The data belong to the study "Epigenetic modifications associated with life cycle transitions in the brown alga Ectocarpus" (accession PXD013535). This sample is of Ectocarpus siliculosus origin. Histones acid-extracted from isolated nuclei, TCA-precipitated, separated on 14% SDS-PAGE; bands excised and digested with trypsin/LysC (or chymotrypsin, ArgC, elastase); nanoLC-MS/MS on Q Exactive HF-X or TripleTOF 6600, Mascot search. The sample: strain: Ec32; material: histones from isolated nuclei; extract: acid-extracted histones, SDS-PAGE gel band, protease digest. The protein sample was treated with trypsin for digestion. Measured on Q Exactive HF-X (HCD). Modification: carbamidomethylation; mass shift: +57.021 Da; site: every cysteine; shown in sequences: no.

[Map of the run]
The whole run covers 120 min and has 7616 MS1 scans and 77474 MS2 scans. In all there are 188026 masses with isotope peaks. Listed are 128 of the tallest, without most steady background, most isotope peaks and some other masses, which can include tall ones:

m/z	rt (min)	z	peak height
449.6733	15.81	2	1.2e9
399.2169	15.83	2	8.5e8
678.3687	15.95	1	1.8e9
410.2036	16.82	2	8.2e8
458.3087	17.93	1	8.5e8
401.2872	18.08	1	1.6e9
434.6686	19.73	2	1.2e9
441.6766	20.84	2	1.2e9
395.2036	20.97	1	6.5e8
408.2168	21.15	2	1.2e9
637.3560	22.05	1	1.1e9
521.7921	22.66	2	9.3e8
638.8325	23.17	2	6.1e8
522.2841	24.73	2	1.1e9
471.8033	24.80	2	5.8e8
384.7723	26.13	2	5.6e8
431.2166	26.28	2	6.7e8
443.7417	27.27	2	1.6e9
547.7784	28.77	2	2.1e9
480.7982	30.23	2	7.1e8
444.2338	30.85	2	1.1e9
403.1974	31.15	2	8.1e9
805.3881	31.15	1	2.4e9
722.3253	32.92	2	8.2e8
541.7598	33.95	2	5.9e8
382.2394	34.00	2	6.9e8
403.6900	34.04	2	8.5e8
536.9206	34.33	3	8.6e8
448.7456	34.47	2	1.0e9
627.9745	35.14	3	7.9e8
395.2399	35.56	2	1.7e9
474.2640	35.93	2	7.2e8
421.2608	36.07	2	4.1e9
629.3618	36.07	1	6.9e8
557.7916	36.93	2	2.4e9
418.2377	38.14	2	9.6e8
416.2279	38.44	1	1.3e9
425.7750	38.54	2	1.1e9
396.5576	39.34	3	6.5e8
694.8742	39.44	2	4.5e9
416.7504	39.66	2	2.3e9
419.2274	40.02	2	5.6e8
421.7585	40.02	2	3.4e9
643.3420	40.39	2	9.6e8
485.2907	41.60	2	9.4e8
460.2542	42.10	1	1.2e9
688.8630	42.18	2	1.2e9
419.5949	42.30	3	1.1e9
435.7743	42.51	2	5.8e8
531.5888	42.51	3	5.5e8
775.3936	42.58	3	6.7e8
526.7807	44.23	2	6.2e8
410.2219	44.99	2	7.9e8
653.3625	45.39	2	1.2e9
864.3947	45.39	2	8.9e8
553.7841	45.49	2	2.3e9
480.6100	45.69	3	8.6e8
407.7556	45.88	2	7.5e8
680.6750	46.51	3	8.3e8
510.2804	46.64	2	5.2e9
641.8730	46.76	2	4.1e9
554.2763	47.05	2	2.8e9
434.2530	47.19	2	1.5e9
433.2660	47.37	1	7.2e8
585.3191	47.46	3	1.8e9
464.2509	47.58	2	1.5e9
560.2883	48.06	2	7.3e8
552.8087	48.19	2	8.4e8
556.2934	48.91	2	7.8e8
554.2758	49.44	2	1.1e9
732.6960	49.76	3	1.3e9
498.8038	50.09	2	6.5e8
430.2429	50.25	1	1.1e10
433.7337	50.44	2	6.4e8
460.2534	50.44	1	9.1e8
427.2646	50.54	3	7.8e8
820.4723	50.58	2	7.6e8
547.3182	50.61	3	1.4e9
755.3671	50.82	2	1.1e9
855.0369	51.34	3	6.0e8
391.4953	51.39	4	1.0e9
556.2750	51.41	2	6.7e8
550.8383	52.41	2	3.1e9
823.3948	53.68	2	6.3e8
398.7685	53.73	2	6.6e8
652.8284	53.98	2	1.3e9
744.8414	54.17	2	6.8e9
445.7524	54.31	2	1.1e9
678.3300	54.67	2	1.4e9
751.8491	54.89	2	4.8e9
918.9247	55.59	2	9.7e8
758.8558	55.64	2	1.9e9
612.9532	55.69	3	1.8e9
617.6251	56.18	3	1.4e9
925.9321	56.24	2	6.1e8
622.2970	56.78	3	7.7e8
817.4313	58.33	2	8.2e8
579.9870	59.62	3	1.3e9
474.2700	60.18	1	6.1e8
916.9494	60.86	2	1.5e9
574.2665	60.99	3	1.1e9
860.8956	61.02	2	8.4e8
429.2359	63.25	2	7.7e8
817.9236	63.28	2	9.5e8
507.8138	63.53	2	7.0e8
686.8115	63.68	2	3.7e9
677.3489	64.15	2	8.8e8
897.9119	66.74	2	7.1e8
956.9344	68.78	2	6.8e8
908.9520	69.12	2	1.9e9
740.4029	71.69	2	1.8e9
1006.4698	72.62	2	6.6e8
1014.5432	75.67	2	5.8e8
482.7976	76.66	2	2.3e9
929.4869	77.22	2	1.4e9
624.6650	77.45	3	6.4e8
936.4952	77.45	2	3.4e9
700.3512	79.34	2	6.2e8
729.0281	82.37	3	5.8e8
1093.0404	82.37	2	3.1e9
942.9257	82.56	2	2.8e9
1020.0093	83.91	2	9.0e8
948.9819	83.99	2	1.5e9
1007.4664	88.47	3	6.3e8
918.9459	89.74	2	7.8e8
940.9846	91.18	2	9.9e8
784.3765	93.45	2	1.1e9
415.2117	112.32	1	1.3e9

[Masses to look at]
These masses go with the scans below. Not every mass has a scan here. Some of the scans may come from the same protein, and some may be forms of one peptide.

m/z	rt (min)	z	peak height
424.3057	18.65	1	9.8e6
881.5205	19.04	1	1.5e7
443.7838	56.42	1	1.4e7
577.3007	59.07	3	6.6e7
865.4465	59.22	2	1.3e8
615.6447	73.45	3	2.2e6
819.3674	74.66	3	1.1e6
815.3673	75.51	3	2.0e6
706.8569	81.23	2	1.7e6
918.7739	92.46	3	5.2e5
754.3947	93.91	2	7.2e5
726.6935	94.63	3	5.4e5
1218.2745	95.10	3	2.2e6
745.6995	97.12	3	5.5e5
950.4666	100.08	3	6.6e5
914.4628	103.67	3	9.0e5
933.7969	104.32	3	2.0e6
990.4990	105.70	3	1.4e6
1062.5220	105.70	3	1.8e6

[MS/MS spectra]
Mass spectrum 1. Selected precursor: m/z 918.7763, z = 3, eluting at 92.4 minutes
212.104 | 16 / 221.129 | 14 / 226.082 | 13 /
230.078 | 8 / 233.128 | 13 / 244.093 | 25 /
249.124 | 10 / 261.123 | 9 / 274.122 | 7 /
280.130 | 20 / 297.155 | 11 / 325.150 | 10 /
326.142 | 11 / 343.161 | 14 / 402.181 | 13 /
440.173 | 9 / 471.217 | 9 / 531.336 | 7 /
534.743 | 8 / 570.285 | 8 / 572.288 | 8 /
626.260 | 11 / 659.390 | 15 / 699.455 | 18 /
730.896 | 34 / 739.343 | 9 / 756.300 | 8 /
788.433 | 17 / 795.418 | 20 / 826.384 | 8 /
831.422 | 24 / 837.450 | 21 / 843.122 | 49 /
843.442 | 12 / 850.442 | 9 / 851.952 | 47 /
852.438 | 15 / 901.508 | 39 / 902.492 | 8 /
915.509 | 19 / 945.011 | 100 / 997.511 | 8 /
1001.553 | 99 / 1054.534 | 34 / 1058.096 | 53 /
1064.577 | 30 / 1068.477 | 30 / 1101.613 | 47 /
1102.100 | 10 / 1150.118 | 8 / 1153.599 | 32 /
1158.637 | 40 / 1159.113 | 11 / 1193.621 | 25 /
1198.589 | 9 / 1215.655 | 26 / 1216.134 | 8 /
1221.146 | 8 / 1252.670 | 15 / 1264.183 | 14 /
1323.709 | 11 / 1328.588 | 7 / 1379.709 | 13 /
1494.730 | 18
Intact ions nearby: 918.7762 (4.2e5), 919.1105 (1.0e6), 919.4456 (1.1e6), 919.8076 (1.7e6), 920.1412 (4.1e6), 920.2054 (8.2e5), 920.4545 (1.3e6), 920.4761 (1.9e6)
Peak annotations:
280.130	y2 +FN
626.260	b5
739.343	b6 +L
826.384	b7 +S
1068.477	b9 +NQ
534.743	b9++
1328.588	b11 +PY
Best hit: MVHEELSNQPYIINDLVGASYTFN - highly likely

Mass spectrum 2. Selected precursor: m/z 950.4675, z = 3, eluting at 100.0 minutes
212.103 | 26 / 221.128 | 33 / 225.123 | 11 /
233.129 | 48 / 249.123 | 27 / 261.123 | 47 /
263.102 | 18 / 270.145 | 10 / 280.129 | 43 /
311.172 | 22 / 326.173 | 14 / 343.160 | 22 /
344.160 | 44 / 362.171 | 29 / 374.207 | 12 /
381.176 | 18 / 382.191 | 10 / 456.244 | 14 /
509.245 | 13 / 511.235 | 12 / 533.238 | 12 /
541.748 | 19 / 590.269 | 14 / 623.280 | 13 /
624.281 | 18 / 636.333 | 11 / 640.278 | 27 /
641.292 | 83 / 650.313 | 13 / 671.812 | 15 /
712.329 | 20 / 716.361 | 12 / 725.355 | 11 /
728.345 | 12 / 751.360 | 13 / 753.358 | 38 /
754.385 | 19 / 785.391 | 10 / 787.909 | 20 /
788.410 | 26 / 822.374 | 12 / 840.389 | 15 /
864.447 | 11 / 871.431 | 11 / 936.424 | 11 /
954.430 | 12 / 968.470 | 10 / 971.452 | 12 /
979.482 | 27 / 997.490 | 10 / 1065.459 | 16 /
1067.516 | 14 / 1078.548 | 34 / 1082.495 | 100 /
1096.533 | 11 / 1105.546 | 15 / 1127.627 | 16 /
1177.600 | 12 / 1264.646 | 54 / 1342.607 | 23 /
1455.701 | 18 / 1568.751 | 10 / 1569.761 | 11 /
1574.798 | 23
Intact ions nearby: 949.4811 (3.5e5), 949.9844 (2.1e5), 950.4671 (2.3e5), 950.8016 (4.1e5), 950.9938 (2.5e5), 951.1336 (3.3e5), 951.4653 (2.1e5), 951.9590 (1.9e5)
Peak annotations:
280.129	y2 +FN
381.176	y3 +T
641.292	y5 +PY
712.329	y6 +A
382.191	b3 +MIH
511.235	b4 +E
640.278	b5 +E
753.358	b6 +I
840.389	b7 +S
954.430	b8 +N
1082.495	b9 +Q
541.748	b9++
590.269	b10++ +P
1342.607	b11 +Y
671.812	b11++
1455.701	b12 +I
728.345	b12++
1568.751	b13 +I
263.102	y2-NH3
623.280	y5-H2O
822.374	b7-H2O
936.424	b8-H2O
1065.459	b9-NH3
533.238	b9-NH3++
1096.533	b19-NH3++
221.128	internal-TF-CO
233.129	internal-PY-CO
249.123	internal-TF
261.123	internal-PY
343.160	internal-IND
344.160	internal-PYT-H2O
362.171	internal-PYT
374.207	internal-PYI
456.244	internal-IIND
716.361	internal-PYIIND
1569.761	b13 iso1
Best hit: MIHEEISNQPYIINDLLNAPYTFN - almost certain

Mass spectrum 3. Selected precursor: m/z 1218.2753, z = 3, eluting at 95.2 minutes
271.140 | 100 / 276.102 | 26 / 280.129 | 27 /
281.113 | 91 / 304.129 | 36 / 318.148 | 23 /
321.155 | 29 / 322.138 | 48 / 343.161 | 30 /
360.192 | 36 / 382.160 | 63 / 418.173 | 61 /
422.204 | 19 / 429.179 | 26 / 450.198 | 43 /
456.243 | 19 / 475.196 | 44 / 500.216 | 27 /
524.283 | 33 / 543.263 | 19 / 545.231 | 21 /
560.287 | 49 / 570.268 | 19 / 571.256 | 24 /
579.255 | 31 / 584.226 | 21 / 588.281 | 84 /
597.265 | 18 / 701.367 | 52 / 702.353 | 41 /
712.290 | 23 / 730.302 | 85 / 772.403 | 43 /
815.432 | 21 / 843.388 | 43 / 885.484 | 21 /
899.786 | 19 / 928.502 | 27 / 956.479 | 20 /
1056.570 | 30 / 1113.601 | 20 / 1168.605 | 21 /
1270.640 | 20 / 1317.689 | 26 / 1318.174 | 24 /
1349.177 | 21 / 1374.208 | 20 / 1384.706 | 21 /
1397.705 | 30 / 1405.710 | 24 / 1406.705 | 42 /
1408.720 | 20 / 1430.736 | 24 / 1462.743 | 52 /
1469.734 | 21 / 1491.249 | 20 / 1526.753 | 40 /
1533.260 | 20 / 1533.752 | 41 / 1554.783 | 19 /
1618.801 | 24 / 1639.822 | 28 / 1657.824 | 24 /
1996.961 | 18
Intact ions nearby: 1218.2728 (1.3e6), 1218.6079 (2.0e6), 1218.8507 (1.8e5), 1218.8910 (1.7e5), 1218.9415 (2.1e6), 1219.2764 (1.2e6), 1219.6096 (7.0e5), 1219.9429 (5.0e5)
Peak annotations:
281.113	y2 +FN(+0.98)
382.160	y3 +T
545.231	y4 +Y
1533.260	y27++
271.140	b3 +AAQ
418.173	b4 +M(+15.99)
475.196	b5 +G
588.281	b6 +I
701.367	b7 +L
772.403	b8 +A
885.484	b9 +L
1397.705	b25++
1554.783	b29++
524.283	b6-CH4SO
570.268	b6-H2O
571.256	b6-NH3
1317.689	b13-CH4SO
560.287	a6
304.129	internal-ASY-H2O
318.148	internal-M(+15.99)GI
322.138	internal-ASY
343.161	internal-IND
360.192	internal-PYV
456.243	internal-INDL
1533.752	y27++ iso1
Best hit: AAQM(+15.99)GILALMVHEELNNKPYVINDLVGASYTFN(+0.98) - highly likely

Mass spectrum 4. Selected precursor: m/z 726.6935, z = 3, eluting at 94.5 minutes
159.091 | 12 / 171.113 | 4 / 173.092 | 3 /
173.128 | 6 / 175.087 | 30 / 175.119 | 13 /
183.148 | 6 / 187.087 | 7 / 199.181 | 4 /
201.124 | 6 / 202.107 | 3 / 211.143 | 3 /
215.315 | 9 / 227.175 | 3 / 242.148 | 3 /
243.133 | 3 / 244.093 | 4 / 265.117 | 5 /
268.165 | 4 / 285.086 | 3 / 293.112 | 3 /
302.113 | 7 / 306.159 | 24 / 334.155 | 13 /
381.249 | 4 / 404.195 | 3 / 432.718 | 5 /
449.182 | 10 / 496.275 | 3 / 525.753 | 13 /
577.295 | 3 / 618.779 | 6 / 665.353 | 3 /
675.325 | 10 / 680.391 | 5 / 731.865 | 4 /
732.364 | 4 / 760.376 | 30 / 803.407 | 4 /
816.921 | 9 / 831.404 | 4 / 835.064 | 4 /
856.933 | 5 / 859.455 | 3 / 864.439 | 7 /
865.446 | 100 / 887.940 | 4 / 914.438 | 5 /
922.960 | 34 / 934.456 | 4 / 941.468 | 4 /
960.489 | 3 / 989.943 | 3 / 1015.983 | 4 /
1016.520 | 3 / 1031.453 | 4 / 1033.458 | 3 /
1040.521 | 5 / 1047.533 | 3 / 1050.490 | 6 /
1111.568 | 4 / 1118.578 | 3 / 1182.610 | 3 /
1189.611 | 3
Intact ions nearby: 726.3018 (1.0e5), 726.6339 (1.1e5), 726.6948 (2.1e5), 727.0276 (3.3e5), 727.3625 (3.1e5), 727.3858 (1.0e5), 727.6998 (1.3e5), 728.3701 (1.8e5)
Peak annotations:
175.119	y1 +R
864.439	y6
432.718	y6++
1050.490	y8 +AD
525.753	y8++
618.779	y10++ +AD
675.325	y11++ +L
731.865	y12++ +L
760.376	y13++ +G
816.921	y14++ +L
865.446	y15++ +P
922.960	y16++ +D
334.155	b2 +FW
449.182	b3 +D
1033.458	y8-NH3
856.933	y15-NH3++
914.438	y16-NH3++
306.159	a2
171.113	internal-LG
183.148	internal-PL-CO
199.181	internal-LL-CO
211.143	internal-PL
227.175	internal-LL
244.093	internal-DQ
268.165	internal-PLG
302.113	internal-WD
381.249	internal-PLGL
159.091	Imm-W
732.364	y12++ iso1
Best hit: FWDPLGLLADADQERFER - almost certain

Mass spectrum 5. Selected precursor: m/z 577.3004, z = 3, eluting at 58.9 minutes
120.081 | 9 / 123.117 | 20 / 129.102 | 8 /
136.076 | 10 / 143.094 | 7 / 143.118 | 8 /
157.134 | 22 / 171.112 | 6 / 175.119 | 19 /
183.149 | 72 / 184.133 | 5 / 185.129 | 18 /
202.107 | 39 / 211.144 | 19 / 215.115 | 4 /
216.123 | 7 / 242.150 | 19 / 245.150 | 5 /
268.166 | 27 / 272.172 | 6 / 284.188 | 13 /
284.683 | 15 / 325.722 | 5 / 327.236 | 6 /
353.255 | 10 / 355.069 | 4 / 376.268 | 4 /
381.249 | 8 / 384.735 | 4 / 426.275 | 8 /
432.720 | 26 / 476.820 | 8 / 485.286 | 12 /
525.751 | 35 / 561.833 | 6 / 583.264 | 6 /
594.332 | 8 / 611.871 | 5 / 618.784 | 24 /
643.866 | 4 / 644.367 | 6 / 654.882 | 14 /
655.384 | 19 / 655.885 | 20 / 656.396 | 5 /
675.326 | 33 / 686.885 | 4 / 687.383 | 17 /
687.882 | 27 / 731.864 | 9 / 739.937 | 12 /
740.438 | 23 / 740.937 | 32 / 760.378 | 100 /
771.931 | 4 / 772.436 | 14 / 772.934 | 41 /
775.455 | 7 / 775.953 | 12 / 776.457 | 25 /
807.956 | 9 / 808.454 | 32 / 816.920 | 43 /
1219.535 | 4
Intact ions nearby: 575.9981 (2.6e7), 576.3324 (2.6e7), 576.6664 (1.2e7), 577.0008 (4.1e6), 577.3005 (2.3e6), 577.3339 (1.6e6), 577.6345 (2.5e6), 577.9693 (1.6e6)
Relative to scan 4, the neutral mass is about 448.18 Da lighter. The peaks in common include that scan's y1, y6++, y8++, y10++, y11++, y12++, y13++ and y14++.
Peak annotations:
175.119	y1 +R
432.720	y6++
525.751	y8++ +AD
583.264	y9++ +D
618.784	y10++ +A
675.326	y11++ +L
731.864	y12++ +L
760.378	y13++ +G
816.920	y14++ +L
211.144	b2 +PL
268.166	b3 +G
381.249	b4 +L
1219.535	y10-NH3
183.149	a2
353.255	a4
143.118	internal-LG-CO
157.134	internal-LA-CO
171.112	internal-LG
185.129	internal-LA
120.081	Imm-F
Best hit: PLGLLADADQERFER - almost certain

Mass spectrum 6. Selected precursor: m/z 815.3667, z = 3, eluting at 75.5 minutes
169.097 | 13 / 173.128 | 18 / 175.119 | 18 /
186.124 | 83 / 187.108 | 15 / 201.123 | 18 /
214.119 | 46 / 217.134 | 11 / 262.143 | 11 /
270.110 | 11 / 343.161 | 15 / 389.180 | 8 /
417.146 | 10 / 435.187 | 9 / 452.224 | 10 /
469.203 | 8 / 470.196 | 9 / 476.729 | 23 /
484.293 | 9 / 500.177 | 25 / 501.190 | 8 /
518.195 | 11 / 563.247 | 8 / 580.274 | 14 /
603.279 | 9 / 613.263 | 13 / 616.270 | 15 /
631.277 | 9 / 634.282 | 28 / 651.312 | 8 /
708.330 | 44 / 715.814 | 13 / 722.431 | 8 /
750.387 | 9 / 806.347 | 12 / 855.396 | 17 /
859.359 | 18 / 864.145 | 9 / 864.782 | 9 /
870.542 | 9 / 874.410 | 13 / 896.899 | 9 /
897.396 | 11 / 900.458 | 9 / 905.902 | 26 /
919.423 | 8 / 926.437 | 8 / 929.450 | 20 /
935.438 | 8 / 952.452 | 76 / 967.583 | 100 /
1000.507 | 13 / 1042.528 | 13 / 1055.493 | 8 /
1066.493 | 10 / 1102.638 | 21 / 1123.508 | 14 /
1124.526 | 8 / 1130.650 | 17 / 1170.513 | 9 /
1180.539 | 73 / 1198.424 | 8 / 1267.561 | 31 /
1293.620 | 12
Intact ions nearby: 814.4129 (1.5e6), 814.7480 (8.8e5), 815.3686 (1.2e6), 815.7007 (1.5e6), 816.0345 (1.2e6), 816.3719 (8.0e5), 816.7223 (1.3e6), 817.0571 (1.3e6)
Peak annotations:
580.274	y4
651.312	y5 +A
708.330	y6 +G
855.396	y7 +F
952.452	y8 +P
476.729	y8++
1066.493	y9 +N
1123.508	y10 +G
1180.539	y11 +G
1293.620	y12 +I
905.902	y17++
214.119	b2 +NV
343.161	b3 +E
634.282	b6 +GSF
435.187	y3-NH3
563.247	y4-NH3
896.899	y17-H2O++
897.396	y17-NH3++
469.203	b5-H2O
616.270	b6-H2O
186.124	a2
270.110	internal-PGD
389.180	internal-GSFP
417.146	internal-PGDM(+15.99)
518.195	internal-PGDM(+15.99)T
631.277	internal-PGDM(+15.99)TI
Best hit: NVEGSFPGDM(+15.99)TIGGNPFGAQW(+3.99)DK - about even; else NVEGSFP(+15.99)GDMTIGGNPFGAQW(+3.99)DK - about even
The site of the modification is ambiguous.

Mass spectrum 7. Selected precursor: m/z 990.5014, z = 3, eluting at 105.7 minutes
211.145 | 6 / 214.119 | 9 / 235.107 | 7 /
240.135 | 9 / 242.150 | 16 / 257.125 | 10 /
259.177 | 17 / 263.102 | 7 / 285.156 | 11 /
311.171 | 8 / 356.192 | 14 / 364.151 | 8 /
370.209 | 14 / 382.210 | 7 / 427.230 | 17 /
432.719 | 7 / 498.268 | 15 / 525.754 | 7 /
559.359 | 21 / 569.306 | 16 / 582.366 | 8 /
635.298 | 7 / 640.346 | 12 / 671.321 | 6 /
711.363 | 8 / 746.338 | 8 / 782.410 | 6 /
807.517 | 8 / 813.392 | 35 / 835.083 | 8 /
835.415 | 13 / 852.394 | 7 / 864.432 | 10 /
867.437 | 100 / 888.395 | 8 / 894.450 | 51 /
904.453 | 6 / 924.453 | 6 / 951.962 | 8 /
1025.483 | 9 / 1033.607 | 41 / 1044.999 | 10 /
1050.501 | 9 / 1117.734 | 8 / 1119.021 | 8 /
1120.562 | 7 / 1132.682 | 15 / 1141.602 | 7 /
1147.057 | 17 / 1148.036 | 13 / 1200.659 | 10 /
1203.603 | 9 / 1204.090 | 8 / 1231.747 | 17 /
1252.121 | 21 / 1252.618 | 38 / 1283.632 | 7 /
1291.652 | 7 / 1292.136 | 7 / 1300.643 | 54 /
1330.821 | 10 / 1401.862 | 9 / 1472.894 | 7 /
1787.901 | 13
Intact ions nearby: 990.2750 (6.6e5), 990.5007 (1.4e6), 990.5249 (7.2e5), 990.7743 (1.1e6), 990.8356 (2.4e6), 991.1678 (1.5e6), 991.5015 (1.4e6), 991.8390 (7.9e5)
Peak annotations:
864.432	y6
432.719	y6++
1050.501	y8 +AD
525.754	y8++
1787.901	y15
894.450	y15++
951.962	y16++ +D
1044.999	y17++ +W
1147.057	y19++ +GF
1203.603	y20++ +L
1252.121	y21++ +P
1300.643	y22++ +P
242.150	b3 +IGA
370.209	b4 +Q
1291.652	y22-H2O++
1292.136	y22-NH3++
257.125	internal-GAQ
1252.618	y21++ iso1
Best hit: IGAQPPLGFWDPLGLLEDADQERFER - highly likely

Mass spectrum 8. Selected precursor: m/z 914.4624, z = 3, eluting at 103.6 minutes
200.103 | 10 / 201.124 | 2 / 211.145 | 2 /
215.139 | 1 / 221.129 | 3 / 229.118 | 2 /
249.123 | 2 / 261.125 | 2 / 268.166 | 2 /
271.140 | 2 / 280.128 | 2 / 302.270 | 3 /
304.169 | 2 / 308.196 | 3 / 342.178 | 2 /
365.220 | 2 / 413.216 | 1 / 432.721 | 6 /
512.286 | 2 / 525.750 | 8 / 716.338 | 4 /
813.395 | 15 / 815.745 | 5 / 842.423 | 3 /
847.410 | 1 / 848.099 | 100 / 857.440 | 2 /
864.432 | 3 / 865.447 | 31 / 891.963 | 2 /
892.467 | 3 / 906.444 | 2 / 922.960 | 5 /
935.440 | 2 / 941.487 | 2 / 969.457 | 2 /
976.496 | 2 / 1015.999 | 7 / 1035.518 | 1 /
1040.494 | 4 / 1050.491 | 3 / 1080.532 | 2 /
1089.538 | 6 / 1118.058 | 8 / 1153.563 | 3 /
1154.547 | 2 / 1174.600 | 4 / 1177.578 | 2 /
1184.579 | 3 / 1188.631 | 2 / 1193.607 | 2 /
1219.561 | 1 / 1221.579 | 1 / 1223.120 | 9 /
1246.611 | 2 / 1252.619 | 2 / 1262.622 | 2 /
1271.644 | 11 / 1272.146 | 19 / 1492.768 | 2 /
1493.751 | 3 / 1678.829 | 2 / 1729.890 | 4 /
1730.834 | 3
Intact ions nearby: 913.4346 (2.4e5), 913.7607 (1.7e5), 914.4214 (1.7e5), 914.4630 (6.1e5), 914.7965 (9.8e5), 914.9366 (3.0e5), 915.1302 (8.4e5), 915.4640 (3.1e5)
Compared with scan 4, the neutral mass is about 563.31 Da heavier. Shared peaks include that scan's y6, y6++, y8, y8++, y15++ and y16++.
Peak annotations:
304.169	y4++
864.432	y6 +QE
432.721	y6++
1050.491	y8 +AD
525.750	y8++
1729.890	y15
865.447	y15++
922.960	y16++ +D
1015.999	y17++ +W
1089.538	y18++ +F
1118.058	y19++ +G
1174.600	y20++ +L
1223.120	y21++ +P
815.745	y21+++
1271.644	y22++ +P
848.099	y22+++
200.103	b2 +AQ
847.410	y6-NH3
1080.532	y18-H2O++
280.128	b3-NH3
1262.622	b12-NH3
268.166	internal-PLG
308.196	internal-PPL
365.220	internal-PPLG
512.286	internal-PPLGF
716.338	internal-PLGFWD
1272.146	y22++ iso1
Best hit: AQPPLGFWDPLGLLADADQERFER - highly likely

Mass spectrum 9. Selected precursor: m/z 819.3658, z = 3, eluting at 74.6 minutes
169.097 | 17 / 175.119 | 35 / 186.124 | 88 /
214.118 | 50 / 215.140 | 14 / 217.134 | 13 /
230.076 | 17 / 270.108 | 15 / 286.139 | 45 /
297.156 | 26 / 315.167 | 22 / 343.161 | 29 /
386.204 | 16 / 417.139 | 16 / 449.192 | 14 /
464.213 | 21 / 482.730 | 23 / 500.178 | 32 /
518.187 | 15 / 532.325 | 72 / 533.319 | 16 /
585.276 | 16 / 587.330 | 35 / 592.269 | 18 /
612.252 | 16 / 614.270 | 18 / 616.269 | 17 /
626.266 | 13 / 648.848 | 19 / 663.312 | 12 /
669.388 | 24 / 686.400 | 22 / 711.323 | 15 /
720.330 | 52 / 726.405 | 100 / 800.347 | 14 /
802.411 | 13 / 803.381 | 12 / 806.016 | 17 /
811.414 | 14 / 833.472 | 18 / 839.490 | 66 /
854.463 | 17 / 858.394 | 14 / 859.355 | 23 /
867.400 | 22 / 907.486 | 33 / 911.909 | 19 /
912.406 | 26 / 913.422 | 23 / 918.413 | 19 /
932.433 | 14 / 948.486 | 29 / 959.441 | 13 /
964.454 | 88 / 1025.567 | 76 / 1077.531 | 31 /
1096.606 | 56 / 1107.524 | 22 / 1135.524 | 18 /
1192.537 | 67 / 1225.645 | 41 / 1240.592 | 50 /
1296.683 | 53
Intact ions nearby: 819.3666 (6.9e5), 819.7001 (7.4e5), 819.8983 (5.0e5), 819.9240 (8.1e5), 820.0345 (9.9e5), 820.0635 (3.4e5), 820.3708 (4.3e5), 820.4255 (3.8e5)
Peak annotations:
464.213	y3 +W(+15.99)DK
592.269	y4 +Q
663.312	y5 +A
720.330	y6 +G
867.400	y7 +F
964.454	y8 +P
482.730	y8++
1135.524	y10 +GN
1192.537	y11 +G
911.909	y17++
214.118	b2 +NV
343.161	b3 +E
616.269	b6-H2O
186.124	a2
315.167	a3
270.108	internal-PGD
286.139	internal-VEG
912.406	y17++ iso1
Best hit: NVEGSFPGDM(+15.99)TIGGNPFGAQW(+15.99)DK - about even; else NVEGSFP(+15.99)GDMTIGGNPFGAQW(+15.99)DK - less likely
The site of the modification is ambiguous.

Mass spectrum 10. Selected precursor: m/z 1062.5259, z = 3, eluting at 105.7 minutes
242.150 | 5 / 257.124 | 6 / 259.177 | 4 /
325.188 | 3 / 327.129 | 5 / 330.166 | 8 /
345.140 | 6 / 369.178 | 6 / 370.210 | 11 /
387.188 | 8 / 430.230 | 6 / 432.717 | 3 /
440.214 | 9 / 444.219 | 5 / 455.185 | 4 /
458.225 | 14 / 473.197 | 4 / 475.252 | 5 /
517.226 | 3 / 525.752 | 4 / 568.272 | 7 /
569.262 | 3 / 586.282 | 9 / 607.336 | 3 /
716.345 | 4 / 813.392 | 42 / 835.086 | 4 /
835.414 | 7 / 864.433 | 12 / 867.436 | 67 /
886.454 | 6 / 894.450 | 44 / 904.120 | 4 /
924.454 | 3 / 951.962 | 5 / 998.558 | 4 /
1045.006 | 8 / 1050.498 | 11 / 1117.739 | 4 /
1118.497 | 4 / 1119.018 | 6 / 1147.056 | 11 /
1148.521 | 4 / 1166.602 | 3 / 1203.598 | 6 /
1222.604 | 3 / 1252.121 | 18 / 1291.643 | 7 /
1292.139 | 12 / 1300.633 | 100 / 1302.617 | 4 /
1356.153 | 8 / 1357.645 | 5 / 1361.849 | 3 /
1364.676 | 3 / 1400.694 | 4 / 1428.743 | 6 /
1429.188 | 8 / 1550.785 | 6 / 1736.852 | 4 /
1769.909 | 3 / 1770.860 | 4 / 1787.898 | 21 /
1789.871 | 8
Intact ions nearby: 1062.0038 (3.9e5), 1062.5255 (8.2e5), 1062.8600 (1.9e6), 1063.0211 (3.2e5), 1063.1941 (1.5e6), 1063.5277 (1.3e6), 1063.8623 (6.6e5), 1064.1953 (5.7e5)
Compared with scan 7, the neutral mass is about 216.07 Da heavier. The two peak together, so the shorter may have broken off the longer in the ion source. Shared peaks include that scan's y15, y15++, y16++, y17++, y19++, y20++, y21++ and y22++. Shifted by that mass: that scan's b3 to 458.225 (b5 here), b4 to 586.282 (b6 here).
Peak annotations:
607.336	y4
864.433	y6 +QE
432.717	y6++
1050.498	y8 +AD
525.752	y8++
1787.898	y15
894.450	y15++
951.962	y16++ +D
1045.006	y17++ +W
1147.056	y19++ +GF
1203.598	y20++ +L
1252.121	y21++ +P
1300.633	y22++ +P
1364.676	y23++ +Q
330.166	b3 +SEI
387.188	b4 +G
458.225	b5 +A
586.282	b6 +Q
1770.860	y15-NH3
1291.643	y22-H2O++
1292.139	y22-NH3++
1356.153	y23-NH3++
369.178	b4-H2O
440.214	b5-H2O
568.272	b6-H2O
569.262	b6-NH3
430.230	a5
242.150	internal-IGA
257.124	internal-GAQ
370.210	internal-IGAQ
716.345	internal-PLGFWD
Best hit: SEIGAQPPLGFWDPLGLLEDADQERFER - highly likely

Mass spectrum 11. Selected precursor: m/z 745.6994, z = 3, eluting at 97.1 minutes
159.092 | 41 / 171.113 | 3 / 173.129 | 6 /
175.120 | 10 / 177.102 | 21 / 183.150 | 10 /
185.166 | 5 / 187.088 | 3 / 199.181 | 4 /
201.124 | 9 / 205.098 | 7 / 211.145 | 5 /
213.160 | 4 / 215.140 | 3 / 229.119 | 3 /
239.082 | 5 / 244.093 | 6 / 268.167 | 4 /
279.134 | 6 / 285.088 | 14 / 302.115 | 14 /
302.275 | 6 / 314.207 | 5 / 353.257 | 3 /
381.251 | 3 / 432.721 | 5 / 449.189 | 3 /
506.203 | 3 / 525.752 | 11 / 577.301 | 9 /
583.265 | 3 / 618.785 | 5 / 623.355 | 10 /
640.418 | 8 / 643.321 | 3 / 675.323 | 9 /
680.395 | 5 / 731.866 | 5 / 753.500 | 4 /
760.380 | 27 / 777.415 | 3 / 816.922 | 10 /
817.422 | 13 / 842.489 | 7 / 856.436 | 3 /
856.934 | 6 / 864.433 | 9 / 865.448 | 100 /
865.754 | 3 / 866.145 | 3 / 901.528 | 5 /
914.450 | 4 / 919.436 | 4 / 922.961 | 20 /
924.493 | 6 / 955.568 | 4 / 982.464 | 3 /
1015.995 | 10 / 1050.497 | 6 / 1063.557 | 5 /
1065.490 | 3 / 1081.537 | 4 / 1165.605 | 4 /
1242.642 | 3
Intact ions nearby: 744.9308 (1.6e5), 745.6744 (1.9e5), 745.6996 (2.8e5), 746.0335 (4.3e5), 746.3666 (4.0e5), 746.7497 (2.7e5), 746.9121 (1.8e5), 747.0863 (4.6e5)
Relative to scan 4, this peptide measures about 57.02 Da heavier. Shared peaks include scan 4's y8++, y10++, y11++, y12++, y13++, y14++, y15++ and y16++. Shifted by that mass: scan 4's b3 to 506.203 (b4 here).
Peak annotations:
175.120	y1 +R
864.433	y6
432.721	y6++
1050.497	y8 +AD
525.752	y8++
583.265	y9++ +D
618.785	y10++ +A
675.323	y11++ +L
731.866	y12++ +L
760.380	y13++ +G
816.922	y14++ +L
865.448	y15++ +P
922.961	y16++ +D
1015.995	y17++ +W
205.098	b2 +GF
506.203	b4 +WD
856.436	y15-H2O++
856.934	y15-NH3++
914.450	y16-NH3++
187.088	b2-H2O
177.102	a2
171.113	internal-LG
183.150	internal-PL-CO
211.145	internal-PL
244.093	internal-DQ
268.167	internal-PLG
302.115	internal-WD
381.251	internal-PLGL
159.092	Imm-W
817.422	y14++ iso1
Best hit: GFWDPLGLLADADQERFER - almost certain

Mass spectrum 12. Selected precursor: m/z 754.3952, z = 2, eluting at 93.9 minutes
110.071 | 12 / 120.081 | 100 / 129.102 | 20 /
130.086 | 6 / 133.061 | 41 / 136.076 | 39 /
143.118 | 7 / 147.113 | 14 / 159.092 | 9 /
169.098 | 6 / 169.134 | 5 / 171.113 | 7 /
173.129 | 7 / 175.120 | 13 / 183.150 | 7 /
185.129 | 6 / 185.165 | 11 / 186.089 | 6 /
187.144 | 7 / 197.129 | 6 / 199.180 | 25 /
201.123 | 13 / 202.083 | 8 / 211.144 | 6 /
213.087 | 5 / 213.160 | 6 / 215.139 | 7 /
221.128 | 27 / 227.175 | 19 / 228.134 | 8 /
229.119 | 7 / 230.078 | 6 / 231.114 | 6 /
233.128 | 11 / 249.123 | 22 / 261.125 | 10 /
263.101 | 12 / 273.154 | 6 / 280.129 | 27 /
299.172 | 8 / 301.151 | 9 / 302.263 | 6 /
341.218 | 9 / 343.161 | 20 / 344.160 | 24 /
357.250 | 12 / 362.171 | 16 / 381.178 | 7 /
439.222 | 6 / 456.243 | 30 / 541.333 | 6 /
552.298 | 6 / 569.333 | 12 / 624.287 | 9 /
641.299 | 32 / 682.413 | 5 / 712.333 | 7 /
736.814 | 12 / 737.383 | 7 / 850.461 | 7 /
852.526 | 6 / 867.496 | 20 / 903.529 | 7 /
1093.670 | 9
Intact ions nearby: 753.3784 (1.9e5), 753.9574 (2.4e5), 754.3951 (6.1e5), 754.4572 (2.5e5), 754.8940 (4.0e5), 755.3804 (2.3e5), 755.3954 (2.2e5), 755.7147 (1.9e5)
Against scan 2, this peptide measures about 1341.60 Da lighter. Shared peaks include scan 2's y2, y3, y5 and y6.
Peak annotations:
133.061	y1 +N
280.129	y2 +F
381.178	y3 +T
641.299	y5 +PY
712.333	y6 +A
227.175	b2 +II
341.218	b3 +N
456.243	b4 +D
569.333	b5 +L
682.413	b6 +L
867.496	b8 +NA
263.101	y2-NH3
439.222	b4-NH3
552.298	b5-NH3
850.461	b8-NH3
199.180	a2
541.333	a5
169.098	internal-AP
186.089	internal-NA
201.123	internal-DL-CO
202.083	internal-ND-CO
221.128	internal-TF-CO
228.134	internal-IN
229.119	internal-DL
230.078	internal-ND
231.114	internal-TF-H2O
233.128	internal-PY-CO
249.123	internal-TF
261.125	internal-PY
299.172	internal-LNA
343.161	internal-IND
344.160	internal-PYT-H2O
362.171	internal-PYT
120.081	Imm-F
136.076	Imm-Y
Best hit: IINDLLNAPYTFN - almost certain

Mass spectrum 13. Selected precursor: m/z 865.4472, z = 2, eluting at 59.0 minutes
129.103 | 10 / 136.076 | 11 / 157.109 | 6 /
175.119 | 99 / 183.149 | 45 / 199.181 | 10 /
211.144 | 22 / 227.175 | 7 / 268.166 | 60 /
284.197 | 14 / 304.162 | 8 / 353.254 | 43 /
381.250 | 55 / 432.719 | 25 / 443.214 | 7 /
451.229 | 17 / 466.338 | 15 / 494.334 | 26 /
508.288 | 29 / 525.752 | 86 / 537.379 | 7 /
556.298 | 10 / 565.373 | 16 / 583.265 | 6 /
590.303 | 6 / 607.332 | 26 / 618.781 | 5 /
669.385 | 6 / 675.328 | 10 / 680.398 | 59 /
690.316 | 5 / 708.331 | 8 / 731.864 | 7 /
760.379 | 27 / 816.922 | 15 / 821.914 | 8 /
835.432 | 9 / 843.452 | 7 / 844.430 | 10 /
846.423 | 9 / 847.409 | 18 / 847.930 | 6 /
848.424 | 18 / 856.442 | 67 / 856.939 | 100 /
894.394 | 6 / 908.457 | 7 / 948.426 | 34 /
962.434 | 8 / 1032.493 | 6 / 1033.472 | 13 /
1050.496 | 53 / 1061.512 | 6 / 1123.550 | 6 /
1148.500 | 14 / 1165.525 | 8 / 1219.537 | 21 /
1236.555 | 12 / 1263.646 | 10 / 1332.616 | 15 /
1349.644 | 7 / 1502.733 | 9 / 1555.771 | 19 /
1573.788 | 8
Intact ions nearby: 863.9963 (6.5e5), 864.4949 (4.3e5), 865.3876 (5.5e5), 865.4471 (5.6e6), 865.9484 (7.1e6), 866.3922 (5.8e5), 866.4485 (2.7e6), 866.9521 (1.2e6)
The same neutral mass as scan 5, in a different charge state and at about the same time. The peaks in common include scan 5's y1, y8++, y9++, y10++, y11++, y12++, y13++ and y14++.
Peak annotations:
175.119	y1 +R
304.162	y2 +E
451.229	y3 +F
607.332	y4 +R
1050.496	y8
525.752	y8++
1165.525	y9 +D
583.265	y9++
1236.555	y10 +A
618.781	y10++
1349.644	y11 +L
675.328	y11++
731.864	y12++ +L
760.379	y13++ +G
816.922	y14++ +L
211.144	b2 +PL
268.166	b3 +G
381.250	b4 +L
494.334	b5 +L
565.373	b6 +A
680.398	b7 +D
1555.771	b14
157.109	y1-H2O
590.303	y4-NH3
846.423	y6-H2O
847.409	y6-NH3
962.434	y7-NH3
1032.493	y8-H2O
1033.472	y8-NH3
1148.500	y9-NH3
1219.537	y10-NH3
1332.616	y11-NH3
1502.733	y13-NH3
183.149	a2
353.254	a4
466.338	a5
537.379	a6
856.442	prec-H2O++
856.939	prec-NH3++
199.181	internal-LL-CO
227.175	internal-LL
284.197	internal-LGL
Best hit: PLGLLADADQERFER - almost certain

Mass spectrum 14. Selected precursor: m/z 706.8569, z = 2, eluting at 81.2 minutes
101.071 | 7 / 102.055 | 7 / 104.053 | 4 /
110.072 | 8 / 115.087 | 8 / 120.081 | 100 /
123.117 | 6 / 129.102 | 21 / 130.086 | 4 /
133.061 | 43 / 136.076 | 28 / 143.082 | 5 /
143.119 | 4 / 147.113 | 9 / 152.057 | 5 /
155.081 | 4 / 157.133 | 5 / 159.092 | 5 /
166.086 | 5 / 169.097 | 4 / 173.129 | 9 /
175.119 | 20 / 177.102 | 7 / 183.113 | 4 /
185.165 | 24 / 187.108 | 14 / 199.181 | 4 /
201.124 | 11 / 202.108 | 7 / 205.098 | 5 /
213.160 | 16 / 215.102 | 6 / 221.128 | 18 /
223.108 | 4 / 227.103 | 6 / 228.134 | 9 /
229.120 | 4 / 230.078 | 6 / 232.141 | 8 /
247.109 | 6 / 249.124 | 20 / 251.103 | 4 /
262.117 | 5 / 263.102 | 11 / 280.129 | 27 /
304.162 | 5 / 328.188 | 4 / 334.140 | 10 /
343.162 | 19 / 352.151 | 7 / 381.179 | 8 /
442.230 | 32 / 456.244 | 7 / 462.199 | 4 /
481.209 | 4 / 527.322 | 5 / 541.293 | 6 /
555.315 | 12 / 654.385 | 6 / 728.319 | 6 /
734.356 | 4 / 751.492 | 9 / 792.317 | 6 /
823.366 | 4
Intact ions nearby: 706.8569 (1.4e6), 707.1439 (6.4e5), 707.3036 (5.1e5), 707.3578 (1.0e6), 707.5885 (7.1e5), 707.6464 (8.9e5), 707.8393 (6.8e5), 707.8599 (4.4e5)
Peak annotations:
133.061	y1 +N
280.129	y2 +F
381.179	y3 +T
213.160	b2 +VI
442.230	b4 +ND
555.315	b5 +L
654.385	b6 +V
262.117	y2-H2O
263.102	y2-NH3
185.165	a2
527.322	a5
201.124	internal-DL-CO
221.128	internal-TF-CO
223.108	internal-SY-CO
228.134	internal-IN
229.120	internal-DL
230.078	internal-ND
249.124	internal-TF
251.103	internal-SY
328.188	internal-DLV
334.140	internal-SYT-H2O
343.162	internal-IND
352.151	internal-SYT
456.244	internal-INDL
120.081	Imm-F
136.076	Imm-Y
Best hit: VINDLVGASYTFN - almost certain

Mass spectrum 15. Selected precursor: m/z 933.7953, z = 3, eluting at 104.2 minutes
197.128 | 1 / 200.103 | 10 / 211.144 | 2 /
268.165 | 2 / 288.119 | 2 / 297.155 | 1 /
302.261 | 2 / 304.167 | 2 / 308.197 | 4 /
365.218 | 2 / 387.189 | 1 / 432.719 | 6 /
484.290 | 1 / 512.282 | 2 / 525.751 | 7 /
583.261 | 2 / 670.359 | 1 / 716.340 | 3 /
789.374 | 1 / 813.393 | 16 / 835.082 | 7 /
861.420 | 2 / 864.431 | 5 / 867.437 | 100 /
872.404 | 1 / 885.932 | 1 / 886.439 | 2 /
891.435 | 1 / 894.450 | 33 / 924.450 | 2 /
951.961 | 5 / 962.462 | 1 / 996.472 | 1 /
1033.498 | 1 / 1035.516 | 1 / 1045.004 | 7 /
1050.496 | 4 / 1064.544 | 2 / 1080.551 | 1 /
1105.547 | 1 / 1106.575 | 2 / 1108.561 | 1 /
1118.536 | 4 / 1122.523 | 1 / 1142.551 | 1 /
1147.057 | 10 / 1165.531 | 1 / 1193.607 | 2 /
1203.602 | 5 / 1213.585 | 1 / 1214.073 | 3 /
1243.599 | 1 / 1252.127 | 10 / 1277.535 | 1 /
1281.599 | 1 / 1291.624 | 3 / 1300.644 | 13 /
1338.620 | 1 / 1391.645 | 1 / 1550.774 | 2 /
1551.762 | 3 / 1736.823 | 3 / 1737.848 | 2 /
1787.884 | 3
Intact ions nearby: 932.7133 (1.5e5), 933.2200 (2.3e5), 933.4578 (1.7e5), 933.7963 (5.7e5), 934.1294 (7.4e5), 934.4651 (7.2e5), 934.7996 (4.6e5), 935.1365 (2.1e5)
Relative to scan 7, the neutral mass is about 170.12 Da lighter. The peaks in common include that scan's y15, y15++, y16++, y17++, y19++, y20++, y21++ and y22++.
Peak annotations:
864.431	y6
432.719	y6++
1050.496	y8 +AD
525.751	y8++
1165.531	y9 +D
583.261	y9++
789.374	y13++
1787.884	y15 +PL
894.450	y15++
951.961	y16++ +D
1045.004	y17++ +W
1118.536	y18++ +F
1147.057	y19++ +G
1203.602	y20++ +L
1252.127	y21++ +P
835.082	y21+++
1300.644	y22++ +P
867.437	y22+++
200.103	b2 +AQ
297.155	b3 +P
1277.535	y10-NH3
885.932	y15-NH3++
1243.599	y21-NH3++
1291.624	y22-H2O++
211.144	internal-PL
268.165	internal-PLG
308.197	internal-PPL
365.218	internal-PPLG
716.340	internal-PLGFWD
886.439	y15-NH3++ iso1
Best hit: AQPPLGFWDPLGLLEDADQERFER - almost certain

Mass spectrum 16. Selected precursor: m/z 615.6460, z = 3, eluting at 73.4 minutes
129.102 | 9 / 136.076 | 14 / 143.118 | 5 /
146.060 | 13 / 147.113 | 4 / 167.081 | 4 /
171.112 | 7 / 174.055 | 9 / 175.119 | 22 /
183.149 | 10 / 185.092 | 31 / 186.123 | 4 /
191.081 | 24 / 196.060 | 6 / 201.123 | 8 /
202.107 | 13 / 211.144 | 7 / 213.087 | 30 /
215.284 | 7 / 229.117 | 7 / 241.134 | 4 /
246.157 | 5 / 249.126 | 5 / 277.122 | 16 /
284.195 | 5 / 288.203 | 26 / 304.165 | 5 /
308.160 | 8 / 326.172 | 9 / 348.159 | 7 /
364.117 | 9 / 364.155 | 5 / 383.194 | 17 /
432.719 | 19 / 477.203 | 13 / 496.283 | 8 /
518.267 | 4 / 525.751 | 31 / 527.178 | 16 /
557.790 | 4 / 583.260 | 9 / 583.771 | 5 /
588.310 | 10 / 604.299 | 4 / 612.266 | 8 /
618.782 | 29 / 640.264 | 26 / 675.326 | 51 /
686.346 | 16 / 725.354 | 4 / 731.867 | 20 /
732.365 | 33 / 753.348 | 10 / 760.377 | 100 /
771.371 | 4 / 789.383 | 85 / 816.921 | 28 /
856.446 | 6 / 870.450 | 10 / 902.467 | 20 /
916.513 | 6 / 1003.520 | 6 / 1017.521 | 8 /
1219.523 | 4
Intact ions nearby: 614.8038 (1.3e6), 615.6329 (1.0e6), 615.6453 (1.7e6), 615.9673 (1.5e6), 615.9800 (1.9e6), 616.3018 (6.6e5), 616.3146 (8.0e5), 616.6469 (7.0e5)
Relative to scan 13, this peptide measures about 115.04 Da heavier. Recurring here: that scan's y2, y8++, y9++, y10++, y11++, y12++, y13++ and y14++. Shifted by that mass: scan 13's b2 to 326.172 (b3 here), b3 to 383.194 (b4 here).
Peak annotations:
175.119	y1 +R
304.165	y2 +E
432.719	y6++
525.751	y8++ +AD
583.260	y9++ +D
618.782	y10++ +A
675.326	y11++ +L
731.867	y12++ +L
760.377	y13++ +G
816.921	y14++ +L
213.087	b2 +DP
326.172	b3 +L
383.194	b4 +G
1219.523	y10-NH3
856.446	y15-H2O++
308.160	b3-H2O
185.092	a2
143.118	internal-LG-CO
171.112	internal-LG
183.149	internal-PL-CO
211.144	internal-PL
284.195	internal-LGL
732.365	y12++ iso1
Best hit: DPLGLLADADQERFER - almost certain

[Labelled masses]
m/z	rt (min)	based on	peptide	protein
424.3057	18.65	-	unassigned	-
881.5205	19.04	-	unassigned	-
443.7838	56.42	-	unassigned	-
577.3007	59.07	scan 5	PLGLLADADQERFER	a variant or close relative of LHCP48
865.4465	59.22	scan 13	PLGLLADADQERFER	a variant or close relative of LHCP48
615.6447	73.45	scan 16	DPLGLLADADQERFER	a variant or close relative of LHCP48
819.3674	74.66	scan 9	NVEGSFPGDM(+15.99)TIGGNPFGAQW(+15.99)DK (only a guess)	a variant or close relative of LHCP48, if the peptide is right
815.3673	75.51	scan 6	NVEGSFPGDM(+15.99)TIGGNPFGAQW(+3.99)DK (site uncertain)	a variant or close relative of LHCP48
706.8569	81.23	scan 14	VINDLVGASYTFN	a variant or close relative of LHCP48
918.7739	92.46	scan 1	MVHEELSNQPYIINDLVGASYTFN	a variant or close relative of LHCP48
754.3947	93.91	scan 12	IINDLLNAPYTFN	a variant or close relative of LHCP48
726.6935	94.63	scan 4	FWDPLGLLADADQERFER	a variant or close relative of LHCP48
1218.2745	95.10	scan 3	AAQM(+15.99)GILALMVHEELNNKPYVINDLVGASYTFN(+0.98)	a variant or close relative of LHCP48
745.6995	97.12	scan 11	GFWDPLGLLADADQERFER	a variant or close relative of LHCP48
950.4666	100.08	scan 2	MIHEEISNQPYIINDLLNAPYTFN	a variant or close relative of LHCP48
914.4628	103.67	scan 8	AQPPLGFWDPLGLLADADQERFER	a variant or close relative of LHCP48
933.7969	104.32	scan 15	AQPPLGFWDPLGLLEDADQERFER	LHCP48
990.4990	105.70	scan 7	IGAQPPLGFWDPLGLLEDADQERFER	LHCP48
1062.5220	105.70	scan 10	SEIGAQPPLGFWDPLGLLEDADQERFER	LHCP48

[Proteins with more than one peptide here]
- Scans 1, 2, 3, 4, 5, 6, 7, 8, 10, 11, 12, 13, 14, 15 and 16: 14 peptides of Light harvesting complex protein (LHCP48, D8LNK6) or of its close relatives. Scan 9 may belong here too.